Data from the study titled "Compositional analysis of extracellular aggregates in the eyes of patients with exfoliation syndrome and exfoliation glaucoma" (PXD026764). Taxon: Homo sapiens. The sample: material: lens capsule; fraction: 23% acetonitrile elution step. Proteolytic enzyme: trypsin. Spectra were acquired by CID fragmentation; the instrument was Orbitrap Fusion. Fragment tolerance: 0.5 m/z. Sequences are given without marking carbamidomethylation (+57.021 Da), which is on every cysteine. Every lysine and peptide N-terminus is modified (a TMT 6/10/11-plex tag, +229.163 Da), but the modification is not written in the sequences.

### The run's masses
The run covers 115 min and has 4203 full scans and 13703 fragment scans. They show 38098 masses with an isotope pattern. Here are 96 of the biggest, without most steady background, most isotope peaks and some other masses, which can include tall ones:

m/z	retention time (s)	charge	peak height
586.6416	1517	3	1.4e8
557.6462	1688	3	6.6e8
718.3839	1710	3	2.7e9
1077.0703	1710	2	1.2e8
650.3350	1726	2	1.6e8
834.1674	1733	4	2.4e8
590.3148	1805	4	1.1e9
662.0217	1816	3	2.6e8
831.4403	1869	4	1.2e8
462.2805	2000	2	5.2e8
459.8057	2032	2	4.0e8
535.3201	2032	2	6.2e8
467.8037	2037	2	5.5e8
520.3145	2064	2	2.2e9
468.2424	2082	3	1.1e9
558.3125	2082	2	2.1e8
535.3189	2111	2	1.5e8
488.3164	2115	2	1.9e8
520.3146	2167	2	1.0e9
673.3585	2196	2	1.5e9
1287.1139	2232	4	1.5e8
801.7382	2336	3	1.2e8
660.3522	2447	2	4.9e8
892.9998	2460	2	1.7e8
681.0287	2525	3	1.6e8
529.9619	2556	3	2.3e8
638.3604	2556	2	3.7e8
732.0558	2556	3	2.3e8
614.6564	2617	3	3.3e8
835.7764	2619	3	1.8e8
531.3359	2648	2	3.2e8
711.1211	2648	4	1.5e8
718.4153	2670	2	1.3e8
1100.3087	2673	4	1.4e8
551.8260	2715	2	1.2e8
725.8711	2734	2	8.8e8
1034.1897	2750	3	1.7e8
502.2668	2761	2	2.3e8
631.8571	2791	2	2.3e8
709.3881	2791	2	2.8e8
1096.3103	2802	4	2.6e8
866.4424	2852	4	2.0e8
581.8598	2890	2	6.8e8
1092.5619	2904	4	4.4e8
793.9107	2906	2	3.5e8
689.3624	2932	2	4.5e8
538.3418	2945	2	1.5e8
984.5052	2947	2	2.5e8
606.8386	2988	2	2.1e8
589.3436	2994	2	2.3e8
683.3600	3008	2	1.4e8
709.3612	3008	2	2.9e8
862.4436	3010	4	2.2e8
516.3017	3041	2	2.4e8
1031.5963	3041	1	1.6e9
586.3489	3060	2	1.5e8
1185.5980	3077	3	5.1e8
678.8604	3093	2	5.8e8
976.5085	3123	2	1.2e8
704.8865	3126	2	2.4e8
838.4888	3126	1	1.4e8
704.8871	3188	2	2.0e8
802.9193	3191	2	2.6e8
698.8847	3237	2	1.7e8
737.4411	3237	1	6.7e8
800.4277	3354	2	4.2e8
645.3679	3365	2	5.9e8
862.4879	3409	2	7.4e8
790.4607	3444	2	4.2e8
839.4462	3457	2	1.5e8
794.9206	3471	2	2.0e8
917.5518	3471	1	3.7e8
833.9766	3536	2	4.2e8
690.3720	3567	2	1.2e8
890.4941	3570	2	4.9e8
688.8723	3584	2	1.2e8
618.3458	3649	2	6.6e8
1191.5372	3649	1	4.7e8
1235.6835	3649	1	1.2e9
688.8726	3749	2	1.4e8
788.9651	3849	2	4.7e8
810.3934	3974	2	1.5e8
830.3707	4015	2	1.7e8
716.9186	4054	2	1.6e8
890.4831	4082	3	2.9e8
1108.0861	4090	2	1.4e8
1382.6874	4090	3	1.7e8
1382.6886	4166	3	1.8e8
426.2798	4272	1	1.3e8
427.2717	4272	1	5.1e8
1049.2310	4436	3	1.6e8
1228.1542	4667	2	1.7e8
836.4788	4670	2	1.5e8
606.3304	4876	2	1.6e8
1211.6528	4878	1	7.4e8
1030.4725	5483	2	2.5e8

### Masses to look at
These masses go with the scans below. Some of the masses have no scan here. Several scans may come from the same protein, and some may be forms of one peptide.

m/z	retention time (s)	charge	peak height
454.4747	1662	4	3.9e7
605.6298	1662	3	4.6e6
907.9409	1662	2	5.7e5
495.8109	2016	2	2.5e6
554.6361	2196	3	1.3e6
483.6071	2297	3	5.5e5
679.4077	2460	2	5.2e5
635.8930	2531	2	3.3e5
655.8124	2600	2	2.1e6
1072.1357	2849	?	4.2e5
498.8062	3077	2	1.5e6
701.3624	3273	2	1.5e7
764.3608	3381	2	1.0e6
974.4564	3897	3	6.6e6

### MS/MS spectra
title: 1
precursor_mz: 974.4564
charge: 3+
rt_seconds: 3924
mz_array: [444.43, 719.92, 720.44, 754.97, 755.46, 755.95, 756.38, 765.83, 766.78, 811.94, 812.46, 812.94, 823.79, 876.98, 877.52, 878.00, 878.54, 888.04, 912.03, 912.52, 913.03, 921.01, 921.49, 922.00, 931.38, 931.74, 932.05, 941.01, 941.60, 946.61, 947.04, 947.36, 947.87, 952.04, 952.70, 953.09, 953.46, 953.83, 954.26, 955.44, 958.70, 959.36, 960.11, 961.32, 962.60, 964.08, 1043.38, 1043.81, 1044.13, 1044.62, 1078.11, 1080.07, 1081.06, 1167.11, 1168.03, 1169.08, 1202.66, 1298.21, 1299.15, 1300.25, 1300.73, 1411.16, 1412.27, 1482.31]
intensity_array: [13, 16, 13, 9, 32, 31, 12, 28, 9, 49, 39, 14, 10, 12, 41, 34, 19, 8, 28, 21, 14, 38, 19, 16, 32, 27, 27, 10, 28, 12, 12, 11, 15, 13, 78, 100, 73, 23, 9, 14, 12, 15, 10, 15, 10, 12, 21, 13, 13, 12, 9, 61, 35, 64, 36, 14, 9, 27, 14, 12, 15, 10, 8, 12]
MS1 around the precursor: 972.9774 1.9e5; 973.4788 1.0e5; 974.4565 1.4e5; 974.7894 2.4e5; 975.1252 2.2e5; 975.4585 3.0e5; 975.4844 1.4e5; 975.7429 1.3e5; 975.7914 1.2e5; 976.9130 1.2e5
Shortlist:
1) LMHTGAGDQGGGQALMSPGSCLEDFR [high, 90%]
Protein: Collagen alpha-4(IV) chain (COL4A4, P53420)
Peak identities: 1080.07 y9; 1167.11 y10; 1298.21 y11; 1411.16 y12; 1482.31 y13; 955.44 y18^2; 719.92 b13^2; 755.46 b14^2; 811.94 b15^2; 877.52 b16^2; 921.01 b17^2; 1300.73 b24^2; 1081.06 y9 13C; 1168.03 y10 13C; 1299.15 y11 13C; 1412.27 y12 13C

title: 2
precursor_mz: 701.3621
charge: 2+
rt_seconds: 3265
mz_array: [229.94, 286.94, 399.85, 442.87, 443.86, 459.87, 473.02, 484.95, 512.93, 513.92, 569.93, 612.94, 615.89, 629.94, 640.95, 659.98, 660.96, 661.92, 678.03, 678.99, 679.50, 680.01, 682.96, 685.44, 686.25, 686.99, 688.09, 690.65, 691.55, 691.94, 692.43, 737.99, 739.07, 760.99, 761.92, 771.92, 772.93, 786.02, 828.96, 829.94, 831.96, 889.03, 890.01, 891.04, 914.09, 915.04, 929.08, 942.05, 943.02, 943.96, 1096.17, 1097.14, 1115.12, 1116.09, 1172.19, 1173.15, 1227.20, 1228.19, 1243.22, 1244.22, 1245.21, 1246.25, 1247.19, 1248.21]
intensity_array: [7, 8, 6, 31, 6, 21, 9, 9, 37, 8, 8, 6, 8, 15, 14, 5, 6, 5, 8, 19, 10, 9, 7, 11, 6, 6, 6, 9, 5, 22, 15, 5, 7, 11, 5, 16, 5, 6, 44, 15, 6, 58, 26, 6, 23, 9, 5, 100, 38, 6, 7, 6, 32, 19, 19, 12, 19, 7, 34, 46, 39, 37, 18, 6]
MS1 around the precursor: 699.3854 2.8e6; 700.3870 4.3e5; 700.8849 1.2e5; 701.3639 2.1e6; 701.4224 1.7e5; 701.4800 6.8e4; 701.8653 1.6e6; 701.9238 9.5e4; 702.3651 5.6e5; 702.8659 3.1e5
Shortlist:
1) GPEGAMGLPGMR [very high, 99%]
Protein: Collagen alpha-4(IV) chain (COL4A4, P53420)
Peak identities: 459.87 y4; 629.94 y6; 760.99 y7; 831.96 y8; 889.03 y9; 1115.12 y11; 286.94 b1; 512.93 b3; 569.93 b4; 640.95 b5; 771.92 b6; 828.96 b7; 942.05 b8; 1096.17 b10; 1227.20 b11; 442.87 y4-NH3; 484.95 a3; 914.09 a8; 691.94 prec-H2O^2; 443.86 y4-NH3 13C; 513.92 b3 13C; 761.92 y7 13C; 772.93 b6 13C; 829.94 b7 13C; 890.01 y9 13C; 943.02 b8 13C; 1116.09 y11 13C; 1228.19 b11 13C

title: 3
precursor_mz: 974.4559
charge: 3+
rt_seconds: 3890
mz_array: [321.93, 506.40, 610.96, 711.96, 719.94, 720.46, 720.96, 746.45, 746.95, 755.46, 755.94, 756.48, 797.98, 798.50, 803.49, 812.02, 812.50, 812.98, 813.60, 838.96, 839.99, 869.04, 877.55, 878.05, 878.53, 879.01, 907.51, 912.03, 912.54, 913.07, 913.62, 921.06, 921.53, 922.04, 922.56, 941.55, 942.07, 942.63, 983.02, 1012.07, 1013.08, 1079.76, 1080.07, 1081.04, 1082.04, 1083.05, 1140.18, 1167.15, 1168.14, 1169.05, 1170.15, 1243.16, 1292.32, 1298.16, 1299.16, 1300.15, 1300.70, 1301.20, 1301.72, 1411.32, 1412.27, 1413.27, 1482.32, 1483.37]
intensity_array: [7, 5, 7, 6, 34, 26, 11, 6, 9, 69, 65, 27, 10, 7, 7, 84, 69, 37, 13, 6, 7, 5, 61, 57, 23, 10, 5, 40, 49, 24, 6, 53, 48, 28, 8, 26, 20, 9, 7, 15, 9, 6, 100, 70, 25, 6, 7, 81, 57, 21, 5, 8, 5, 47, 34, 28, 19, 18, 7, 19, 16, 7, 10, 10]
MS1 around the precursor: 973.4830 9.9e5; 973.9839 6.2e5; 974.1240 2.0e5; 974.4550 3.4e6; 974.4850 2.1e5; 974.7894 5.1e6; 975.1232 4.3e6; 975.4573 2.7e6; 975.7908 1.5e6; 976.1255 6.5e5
Same precursor as scan 1. The peaks in common include that scan's b16^2, b17^2, b24^2, y9, y10, y11, y12 and y13.
Shortlist:
1) LMHTGAGDQGGGQALMSPGSCLEDFR [very high, 99%]
Protein: Collagen alpha-4(IV) chain (COL4A4, P53420)
Peak identities: 321.93 y2; 838.96 y6; 983.02 y8; 1080.07 y9; 1167.15 y10; 1298.16 y11; 1411.32 y12; 1482.32 y13; 610.96 b3; 711.96 b4; 839.99 b6; 1012.07 b8; 506.40 b8^2; 1140.18 b9; 719.94 b13^2; 755.46 b14^2; 812.02 b15^2; 877.55 b16^2; 921.06 b17^2; 1243.16 b23^2; 1300.70 b24^2; 746.95 b14-H2O^2 or b14-NH3^2; 1013.08 b8 13C; 1081.04 y9 13C; 1168.14 y10 13C; 1299.16 y11 13C; 1412.27 y12 13C; 1483.37 y13 13C

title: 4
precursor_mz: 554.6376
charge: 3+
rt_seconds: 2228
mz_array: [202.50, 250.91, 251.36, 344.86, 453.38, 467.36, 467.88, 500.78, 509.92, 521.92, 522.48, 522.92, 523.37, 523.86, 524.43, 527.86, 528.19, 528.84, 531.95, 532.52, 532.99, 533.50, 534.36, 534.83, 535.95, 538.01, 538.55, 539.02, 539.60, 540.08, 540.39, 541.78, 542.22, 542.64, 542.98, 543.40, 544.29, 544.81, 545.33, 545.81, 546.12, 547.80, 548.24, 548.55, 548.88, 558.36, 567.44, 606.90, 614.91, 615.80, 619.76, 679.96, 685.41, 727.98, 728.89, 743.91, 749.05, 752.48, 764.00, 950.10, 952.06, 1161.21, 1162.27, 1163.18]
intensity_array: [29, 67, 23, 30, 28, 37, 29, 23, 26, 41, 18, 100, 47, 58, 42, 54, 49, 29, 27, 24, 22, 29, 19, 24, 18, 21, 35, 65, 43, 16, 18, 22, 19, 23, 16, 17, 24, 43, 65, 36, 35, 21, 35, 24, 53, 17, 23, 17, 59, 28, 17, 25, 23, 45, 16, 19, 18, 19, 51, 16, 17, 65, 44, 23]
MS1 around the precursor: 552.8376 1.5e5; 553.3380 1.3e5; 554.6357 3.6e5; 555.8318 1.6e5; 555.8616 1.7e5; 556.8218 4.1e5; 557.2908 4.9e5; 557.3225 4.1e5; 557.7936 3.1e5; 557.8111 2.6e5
Shortlist:
1) RNANTFISPQQR picked at isotope +1 [moderate, 75%]
2) RN[Deamidated]ANTFISPQQR [very low, 5%]
Deamidation and a 13C precursor both add about 1 Da.
Protein: Matrix Gla protein (MGP, P08493), if the peptide is right
Peak identities (top candidate): 527.86 y4; 614.91 y5; 727.98 y6; 545.33 y9^2; 1161.21 y10; 467.36 b6^2; 523.37 b7^2; 567.44 b8^2; 679.96 b10^2; 743.91 b11^2; 509.92 y4-H2O; 548.24 prec-H2O^3; 728.89 y6 13C; 1162.27 y10 13C

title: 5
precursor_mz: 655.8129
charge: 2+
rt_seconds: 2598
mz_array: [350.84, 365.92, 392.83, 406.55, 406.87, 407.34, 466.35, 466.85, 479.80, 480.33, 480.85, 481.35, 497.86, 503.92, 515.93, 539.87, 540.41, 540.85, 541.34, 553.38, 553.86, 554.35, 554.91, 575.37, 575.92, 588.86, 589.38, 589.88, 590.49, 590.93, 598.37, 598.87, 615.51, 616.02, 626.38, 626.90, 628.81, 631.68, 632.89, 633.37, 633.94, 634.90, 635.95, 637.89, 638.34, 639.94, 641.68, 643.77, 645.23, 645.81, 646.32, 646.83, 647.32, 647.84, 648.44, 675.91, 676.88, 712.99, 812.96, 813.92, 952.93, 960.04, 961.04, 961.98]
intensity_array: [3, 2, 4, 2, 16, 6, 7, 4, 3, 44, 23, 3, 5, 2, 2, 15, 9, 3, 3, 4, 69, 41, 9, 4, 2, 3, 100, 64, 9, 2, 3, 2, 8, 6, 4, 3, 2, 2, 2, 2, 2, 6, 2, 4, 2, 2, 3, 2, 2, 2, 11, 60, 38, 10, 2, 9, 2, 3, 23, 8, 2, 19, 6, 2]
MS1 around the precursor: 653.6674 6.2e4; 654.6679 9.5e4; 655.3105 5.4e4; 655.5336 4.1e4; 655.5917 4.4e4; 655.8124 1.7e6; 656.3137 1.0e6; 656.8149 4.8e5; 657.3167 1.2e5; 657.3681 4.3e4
Shortlist:
1) QGTCHFFAN [high, 90%]
Protein: Collagen alpha-4(IV) chain (COL4A4, P53420)
Peak identities: 350.84 y3; 634.90 y5; 515.93 b3; 675.91 b4; 812.96 b5; 406.87 b5^2; 960.04 b6; 480.33 b6^2; 553.86 b7^2; 589.38 b8^2; 646.83 prec-H2O^2; 647.32 prec-NH3^2; 635.95 y5 13C; 676.88 b4 13C; 813.92 b5 13C; 961.04 b6 13C

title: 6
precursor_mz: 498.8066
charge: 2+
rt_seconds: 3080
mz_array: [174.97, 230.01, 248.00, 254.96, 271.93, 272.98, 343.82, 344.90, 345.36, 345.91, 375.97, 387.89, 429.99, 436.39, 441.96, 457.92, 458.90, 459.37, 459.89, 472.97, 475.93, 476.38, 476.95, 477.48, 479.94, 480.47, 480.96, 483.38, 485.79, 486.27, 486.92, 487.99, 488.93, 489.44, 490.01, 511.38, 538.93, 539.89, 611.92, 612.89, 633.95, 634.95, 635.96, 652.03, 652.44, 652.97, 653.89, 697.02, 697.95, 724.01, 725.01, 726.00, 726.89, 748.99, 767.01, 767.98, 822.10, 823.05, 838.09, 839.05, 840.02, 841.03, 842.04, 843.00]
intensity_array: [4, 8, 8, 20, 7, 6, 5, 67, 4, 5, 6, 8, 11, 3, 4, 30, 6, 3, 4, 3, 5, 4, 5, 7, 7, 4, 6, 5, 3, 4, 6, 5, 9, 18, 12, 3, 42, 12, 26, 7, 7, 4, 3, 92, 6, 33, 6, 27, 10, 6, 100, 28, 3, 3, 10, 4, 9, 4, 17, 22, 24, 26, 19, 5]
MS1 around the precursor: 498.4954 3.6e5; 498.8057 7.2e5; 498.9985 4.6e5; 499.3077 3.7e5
Shortlist:
1) DLPGLPR [high, 90%]
Protein: Chordin (CHRD, Q9H2X0) (or a close relative)
Peak identities: 271.93 y2; 441.96 y4; 538.93 y5; 652.03 y6; 344.90 b1; 457.92 b2; 611.92 b4; 725.01 b5; 822.10 b6; 429.99 a2; 489.44 prec-H2O^2; 458.90 b2 13C; 539.89 y5 13C; 612.89 b4 13C; 726.00 b5 13C; 823.05 b6 13C

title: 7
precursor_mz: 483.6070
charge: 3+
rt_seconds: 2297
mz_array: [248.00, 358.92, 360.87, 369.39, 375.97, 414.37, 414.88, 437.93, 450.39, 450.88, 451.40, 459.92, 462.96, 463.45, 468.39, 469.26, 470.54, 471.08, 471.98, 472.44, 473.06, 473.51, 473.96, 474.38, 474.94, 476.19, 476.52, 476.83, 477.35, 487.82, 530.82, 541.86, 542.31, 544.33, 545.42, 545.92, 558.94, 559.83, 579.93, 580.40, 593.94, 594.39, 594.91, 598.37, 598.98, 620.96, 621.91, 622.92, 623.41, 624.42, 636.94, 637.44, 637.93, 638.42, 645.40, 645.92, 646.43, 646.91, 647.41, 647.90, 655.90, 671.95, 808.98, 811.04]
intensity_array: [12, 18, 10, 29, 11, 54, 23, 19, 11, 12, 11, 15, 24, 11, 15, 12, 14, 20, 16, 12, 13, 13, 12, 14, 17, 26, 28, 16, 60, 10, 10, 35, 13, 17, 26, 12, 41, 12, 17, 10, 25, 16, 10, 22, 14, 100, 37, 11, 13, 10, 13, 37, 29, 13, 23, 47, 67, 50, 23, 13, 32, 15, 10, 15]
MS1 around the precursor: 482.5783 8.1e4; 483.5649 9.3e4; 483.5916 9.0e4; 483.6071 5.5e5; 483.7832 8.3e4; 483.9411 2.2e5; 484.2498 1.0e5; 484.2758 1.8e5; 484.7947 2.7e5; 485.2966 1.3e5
Shortlist:
1) EEAIRPYVSR [very high, 98%]
Protein: Collagen alpha-4(IV) chain (COL4A4, P53420)
Peak identities: 360.87 y3; 620.96 y5; 358.92 b1; 558.94 b3; 414.37 b5^2; 462.96 b6^2; 594.39 b8^2; 637.44 b9^2; 459.92 a2; 477.35 prec-H2O^3; 559.83 b3 13C; 621.91 y5 13C

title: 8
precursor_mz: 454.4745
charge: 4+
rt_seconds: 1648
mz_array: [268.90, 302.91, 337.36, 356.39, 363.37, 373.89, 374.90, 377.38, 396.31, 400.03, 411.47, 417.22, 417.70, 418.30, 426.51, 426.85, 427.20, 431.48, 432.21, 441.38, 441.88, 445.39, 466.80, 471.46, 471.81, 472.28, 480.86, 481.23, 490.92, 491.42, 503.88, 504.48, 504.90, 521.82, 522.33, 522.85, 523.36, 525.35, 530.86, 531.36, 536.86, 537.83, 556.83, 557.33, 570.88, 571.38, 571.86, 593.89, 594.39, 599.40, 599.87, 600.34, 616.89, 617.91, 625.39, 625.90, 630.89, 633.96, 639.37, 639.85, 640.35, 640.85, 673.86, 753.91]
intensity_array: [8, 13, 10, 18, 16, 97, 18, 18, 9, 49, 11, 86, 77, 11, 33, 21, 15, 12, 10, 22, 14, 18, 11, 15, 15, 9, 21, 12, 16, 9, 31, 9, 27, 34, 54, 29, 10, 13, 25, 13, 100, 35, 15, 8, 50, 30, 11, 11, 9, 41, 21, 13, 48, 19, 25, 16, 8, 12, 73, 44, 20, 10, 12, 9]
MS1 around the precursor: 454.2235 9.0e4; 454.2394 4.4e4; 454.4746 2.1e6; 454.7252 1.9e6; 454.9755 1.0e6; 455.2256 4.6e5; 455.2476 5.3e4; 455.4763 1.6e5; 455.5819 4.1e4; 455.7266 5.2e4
Shortlist:
1) CNIHQVCHYAQR [very high, 99%]
Protein: Collagen alpha-4(IV) chain (COL4A4, P53420)
Peak identities: 302.91 y2; 373.89 y3; 536.86 y4; 268.90 y4^2; 673.86 y5; 417.22 y6^2; 530.86 y8^2; 599.40 y9^2; 400.03 y9^3; 503.88 b2; 616.89 b3; 490.92 b6^2; 570.88 b7^2; 639.37 b8^2; 374.90 y3 13C; 537.83 y4 13C; 617.91 b3 13C

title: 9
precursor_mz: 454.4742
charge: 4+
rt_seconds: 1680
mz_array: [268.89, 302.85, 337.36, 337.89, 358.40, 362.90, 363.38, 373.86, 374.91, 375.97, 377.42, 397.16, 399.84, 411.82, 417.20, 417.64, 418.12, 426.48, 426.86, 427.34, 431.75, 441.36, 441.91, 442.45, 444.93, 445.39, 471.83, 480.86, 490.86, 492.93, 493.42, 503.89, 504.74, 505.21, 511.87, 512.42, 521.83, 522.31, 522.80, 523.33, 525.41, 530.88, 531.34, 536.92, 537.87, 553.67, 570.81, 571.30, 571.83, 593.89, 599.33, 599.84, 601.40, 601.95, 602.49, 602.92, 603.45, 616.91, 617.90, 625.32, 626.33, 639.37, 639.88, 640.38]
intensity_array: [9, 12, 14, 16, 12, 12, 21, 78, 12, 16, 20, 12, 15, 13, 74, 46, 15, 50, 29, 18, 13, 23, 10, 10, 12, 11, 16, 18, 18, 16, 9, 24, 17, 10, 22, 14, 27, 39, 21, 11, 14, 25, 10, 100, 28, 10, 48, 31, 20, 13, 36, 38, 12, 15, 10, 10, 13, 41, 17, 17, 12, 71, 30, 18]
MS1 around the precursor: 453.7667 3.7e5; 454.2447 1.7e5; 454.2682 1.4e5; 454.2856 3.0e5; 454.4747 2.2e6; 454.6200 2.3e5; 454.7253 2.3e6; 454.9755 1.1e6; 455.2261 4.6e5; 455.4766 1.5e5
The same precursor as scan 8. Shared peaks include that scan's b3, b7^2, b8^2, y2, y3, y4, y6^2 and y9^2.
Shortlist:
1) CNIHQVCHYAQR [high, 95%]
Protein: Collagen alpha-4(IV) chain (COL4A4, P53420)
Peak identities: 302.85 y2; 373.86 y3; 536.92 y4; 417.20 y6^2; 599.84 y9^2; 503.89 b2; 616.91 b3; 570.81 b7^2; 639.37 b8^2; 374.91 y3 13C; 537.87 y4 13C; 617.90 b3 13C

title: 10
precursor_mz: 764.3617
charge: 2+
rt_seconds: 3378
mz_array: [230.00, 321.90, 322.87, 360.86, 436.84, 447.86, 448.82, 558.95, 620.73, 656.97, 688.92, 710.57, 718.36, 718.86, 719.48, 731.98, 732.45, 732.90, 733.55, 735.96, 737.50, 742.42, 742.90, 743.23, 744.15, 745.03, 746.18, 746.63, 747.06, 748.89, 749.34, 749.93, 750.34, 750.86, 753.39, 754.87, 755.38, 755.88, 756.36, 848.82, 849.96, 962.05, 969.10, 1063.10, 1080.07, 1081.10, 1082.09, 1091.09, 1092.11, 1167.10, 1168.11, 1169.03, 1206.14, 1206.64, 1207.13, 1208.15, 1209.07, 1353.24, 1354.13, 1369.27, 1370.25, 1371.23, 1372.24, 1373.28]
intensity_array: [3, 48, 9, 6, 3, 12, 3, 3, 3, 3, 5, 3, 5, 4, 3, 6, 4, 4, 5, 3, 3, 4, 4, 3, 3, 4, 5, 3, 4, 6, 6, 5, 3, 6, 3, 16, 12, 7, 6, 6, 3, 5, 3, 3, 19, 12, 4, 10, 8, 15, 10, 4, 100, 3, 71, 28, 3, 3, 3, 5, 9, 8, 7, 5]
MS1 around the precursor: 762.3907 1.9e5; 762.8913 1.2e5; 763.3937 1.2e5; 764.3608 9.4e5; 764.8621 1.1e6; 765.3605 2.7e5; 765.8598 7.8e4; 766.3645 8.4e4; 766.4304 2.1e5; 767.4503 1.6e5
Against scan 3, the neutral mass is about 1393.64 Da lighter. Shared peaks include scan 3's y2, y9 and y10.
Shortlist:
1) MSPGSCLEDFR [high, 95%]
Protein: Collagen alpha-4(IV) chain (COL4A4, P53420)
Peak identities: 321.90 y2; 436.84 y3; 1080.07 y9; 1167.10 y10; 360.86 b1; 447.86 b2; 688.92 b5; 962.05 b7; 1091.09 b8; 1206.14 b9; 1353.24 b10; 754.87 prec-H2O^2; 448.82 b2 13C; 1081.10 y9 13C; 1092.11 b8 13C; 1168.11 y10 13C; 1354.13 b10 13C

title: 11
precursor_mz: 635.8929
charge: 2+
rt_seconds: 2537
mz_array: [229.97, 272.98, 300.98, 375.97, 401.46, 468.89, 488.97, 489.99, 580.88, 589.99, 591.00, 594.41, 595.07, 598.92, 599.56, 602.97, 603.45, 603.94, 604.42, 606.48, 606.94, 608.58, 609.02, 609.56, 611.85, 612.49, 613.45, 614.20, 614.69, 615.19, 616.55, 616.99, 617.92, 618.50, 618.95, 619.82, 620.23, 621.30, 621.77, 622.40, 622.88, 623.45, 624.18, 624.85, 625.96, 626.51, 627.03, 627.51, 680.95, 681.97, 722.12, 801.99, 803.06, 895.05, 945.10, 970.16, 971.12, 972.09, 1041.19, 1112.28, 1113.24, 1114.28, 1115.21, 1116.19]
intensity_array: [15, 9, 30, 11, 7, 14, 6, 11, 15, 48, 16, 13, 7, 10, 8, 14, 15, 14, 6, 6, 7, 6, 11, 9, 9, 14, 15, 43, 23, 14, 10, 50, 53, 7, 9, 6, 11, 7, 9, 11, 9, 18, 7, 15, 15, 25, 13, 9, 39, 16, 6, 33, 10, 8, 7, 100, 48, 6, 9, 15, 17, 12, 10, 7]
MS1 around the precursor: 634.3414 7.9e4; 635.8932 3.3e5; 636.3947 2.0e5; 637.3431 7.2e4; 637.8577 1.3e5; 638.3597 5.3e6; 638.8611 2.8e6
Shortlist:
1) APAPDTLK [high, 85%]
Protein: Collagen alpha-4(IV) chain (COL4A4, P53420)
Peak identities: 375.97 y1; 488.97 y2; 589.99 y3; 801.99 y5; 401.46 y5^2; 970.16 y7; 300.98 b1; 468.89 b3; 680.95 b5; 895.05 b7; 272.98 a1; 626.51 prec-H2O^2; 591.00 y3 13C; 681.97 b5 13C; 803.06 y5 13C; 971.12 y7 13C

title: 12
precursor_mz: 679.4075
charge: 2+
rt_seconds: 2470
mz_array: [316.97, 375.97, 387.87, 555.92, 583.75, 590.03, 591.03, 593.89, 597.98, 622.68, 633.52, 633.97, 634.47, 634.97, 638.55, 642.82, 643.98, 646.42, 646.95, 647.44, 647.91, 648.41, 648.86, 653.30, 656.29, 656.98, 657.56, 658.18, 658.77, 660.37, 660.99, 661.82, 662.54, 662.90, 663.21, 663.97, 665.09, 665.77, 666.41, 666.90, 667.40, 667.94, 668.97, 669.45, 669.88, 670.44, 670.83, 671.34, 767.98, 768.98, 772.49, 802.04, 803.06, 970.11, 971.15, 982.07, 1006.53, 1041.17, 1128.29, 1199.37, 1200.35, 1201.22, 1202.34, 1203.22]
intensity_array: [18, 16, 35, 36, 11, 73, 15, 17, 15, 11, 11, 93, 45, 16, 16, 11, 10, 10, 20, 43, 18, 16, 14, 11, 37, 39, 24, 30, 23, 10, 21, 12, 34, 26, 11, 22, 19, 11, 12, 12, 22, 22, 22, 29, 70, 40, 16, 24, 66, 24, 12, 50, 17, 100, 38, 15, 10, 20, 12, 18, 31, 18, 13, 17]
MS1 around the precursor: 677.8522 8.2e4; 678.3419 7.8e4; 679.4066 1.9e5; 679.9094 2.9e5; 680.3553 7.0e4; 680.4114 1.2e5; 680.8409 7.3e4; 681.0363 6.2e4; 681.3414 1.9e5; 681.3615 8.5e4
Relative to scan 11, this peptide measures about 87.03 Da heavier. Recurring here: scan 11's y1, y3, y5 and y7. Moved by the same mass: that scan's b1 to 387.87 (b2 here), b3 to 555.92 (b4 here), b5 to 767.98 (b6 here), b7 to 982.07 (b8 here).
Shortlist:
1) SAPAPDTLK [high, 90%]
Protein: Collagen alpha-4(IV) chain (COL4A4, P53420)
Peak identities: 375.97 y1; 590.03 y3; 802.04 y5; 970.11 y7; 1041.17 y8; 316.97 b1; 387.87 b2; 555.92 b4; 767.98 b6; 982.07 b8; 670.44 prec-H2O^2; 591.03 y3 13C; 768.98 b6 13C; 803.06 y5 13C; 971.15 y7 13C

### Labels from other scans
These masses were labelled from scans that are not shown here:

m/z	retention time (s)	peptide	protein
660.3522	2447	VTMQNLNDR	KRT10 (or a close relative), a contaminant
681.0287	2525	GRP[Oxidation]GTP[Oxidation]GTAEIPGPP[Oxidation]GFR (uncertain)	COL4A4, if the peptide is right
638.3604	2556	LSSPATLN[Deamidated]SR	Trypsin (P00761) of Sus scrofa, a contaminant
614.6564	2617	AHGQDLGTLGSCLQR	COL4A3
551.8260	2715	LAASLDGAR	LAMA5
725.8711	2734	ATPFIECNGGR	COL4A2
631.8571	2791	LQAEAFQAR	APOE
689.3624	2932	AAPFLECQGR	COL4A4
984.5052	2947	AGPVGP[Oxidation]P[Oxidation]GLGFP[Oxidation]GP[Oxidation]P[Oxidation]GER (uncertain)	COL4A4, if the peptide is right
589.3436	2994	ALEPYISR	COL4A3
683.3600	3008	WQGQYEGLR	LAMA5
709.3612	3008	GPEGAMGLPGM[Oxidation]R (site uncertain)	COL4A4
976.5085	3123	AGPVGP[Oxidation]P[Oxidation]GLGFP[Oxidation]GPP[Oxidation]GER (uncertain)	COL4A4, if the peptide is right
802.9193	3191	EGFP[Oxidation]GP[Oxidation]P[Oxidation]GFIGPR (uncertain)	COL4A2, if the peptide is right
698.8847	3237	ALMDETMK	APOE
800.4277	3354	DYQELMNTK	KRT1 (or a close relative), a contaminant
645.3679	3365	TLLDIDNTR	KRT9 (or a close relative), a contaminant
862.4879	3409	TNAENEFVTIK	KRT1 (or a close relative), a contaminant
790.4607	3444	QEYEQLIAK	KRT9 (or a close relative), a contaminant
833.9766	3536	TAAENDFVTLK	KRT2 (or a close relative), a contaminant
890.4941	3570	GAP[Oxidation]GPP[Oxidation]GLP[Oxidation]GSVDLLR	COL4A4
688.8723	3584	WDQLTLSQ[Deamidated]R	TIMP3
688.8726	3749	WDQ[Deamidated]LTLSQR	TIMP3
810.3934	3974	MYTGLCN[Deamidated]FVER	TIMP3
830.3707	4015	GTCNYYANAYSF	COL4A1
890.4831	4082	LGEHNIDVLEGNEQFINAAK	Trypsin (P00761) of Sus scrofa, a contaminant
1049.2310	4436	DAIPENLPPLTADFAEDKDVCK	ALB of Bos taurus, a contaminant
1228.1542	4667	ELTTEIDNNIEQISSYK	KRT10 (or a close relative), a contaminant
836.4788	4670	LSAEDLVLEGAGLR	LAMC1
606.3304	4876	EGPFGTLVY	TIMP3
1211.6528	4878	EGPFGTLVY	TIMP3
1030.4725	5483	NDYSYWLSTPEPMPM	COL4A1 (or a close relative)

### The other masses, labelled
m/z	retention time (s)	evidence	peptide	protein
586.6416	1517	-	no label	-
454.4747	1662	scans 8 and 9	CNIHQVCHYAQR	COL4A4
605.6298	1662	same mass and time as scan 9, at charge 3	CNIHQVCHYAQR	COL4A4
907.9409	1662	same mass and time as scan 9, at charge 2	CNIHQVCHYAQR	COL4A4
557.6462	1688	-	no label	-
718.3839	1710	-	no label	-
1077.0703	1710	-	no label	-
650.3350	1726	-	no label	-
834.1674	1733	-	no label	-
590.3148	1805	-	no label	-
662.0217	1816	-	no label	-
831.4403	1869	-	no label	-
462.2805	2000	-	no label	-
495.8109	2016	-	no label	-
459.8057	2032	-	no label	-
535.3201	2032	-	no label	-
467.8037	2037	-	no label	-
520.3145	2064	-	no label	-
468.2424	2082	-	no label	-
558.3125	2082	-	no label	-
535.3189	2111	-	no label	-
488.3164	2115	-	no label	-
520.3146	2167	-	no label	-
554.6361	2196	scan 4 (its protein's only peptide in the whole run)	RNANTFISPQQR picked at isotope +1 (uncertain)	MGP, if the peptide is right (rests on one peptide)
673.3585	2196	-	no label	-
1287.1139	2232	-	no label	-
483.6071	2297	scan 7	EEAIRPYVSR	COL4A4
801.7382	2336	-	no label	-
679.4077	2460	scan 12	SAPAPDTLK	COL4A4
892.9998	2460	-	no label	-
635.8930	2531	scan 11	APAPDTLK	COL4A4
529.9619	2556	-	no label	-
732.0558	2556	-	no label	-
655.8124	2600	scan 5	QGTCHFFAN	COL4A4
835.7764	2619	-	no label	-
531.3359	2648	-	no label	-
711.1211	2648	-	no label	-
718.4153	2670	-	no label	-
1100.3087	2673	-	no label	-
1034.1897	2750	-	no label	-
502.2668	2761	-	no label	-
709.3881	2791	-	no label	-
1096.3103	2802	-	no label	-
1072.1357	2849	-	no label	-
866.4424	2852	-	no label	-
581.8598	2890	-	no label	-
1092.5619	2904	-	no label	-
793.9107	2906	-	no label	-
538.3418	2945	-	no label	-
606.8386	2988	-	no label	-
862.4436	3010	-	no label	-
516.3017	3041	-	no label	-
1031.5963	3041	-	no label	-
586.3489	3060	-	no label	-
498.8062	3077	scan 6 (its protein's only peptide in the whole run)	DLPGLPR	CHRD (or a close relative) (rests on one peptide)
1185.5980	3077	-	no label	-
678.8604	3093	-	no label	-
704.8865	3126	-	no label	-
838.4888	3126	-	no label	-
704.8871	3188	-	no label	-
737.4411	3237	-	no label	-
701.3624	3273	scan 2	GPEGAMGLPGMR	COL4A4
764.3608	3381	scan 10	MSPGSCLEDFR	COL4A4
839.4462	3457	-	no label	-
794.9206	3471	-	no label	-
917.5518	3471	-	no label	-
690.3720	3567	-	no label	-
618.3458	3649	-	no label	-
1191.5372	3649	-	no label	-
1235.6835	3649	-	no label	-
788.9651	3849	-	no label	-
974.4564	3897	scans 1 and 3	LMHTGAGDQGGGQALMSPGSCLEDFR	COL4A4
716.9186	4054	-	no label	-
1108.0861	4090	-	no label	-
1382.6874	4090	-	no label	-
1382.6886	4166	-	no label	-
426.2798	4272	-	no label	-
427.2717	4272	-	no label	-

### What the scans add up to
- Scans 1, 2, 3, 5, 7, 8, 9, 10, 11 and 12: 8 peptides of Collagen alpha-4(IV) chain (COL4A4, P53420). These scans cover residues 1389-1400, 1525-1536, 1556-1565, 1602-1627, 1638-1646 and 1663-1671 of its 1690 residues.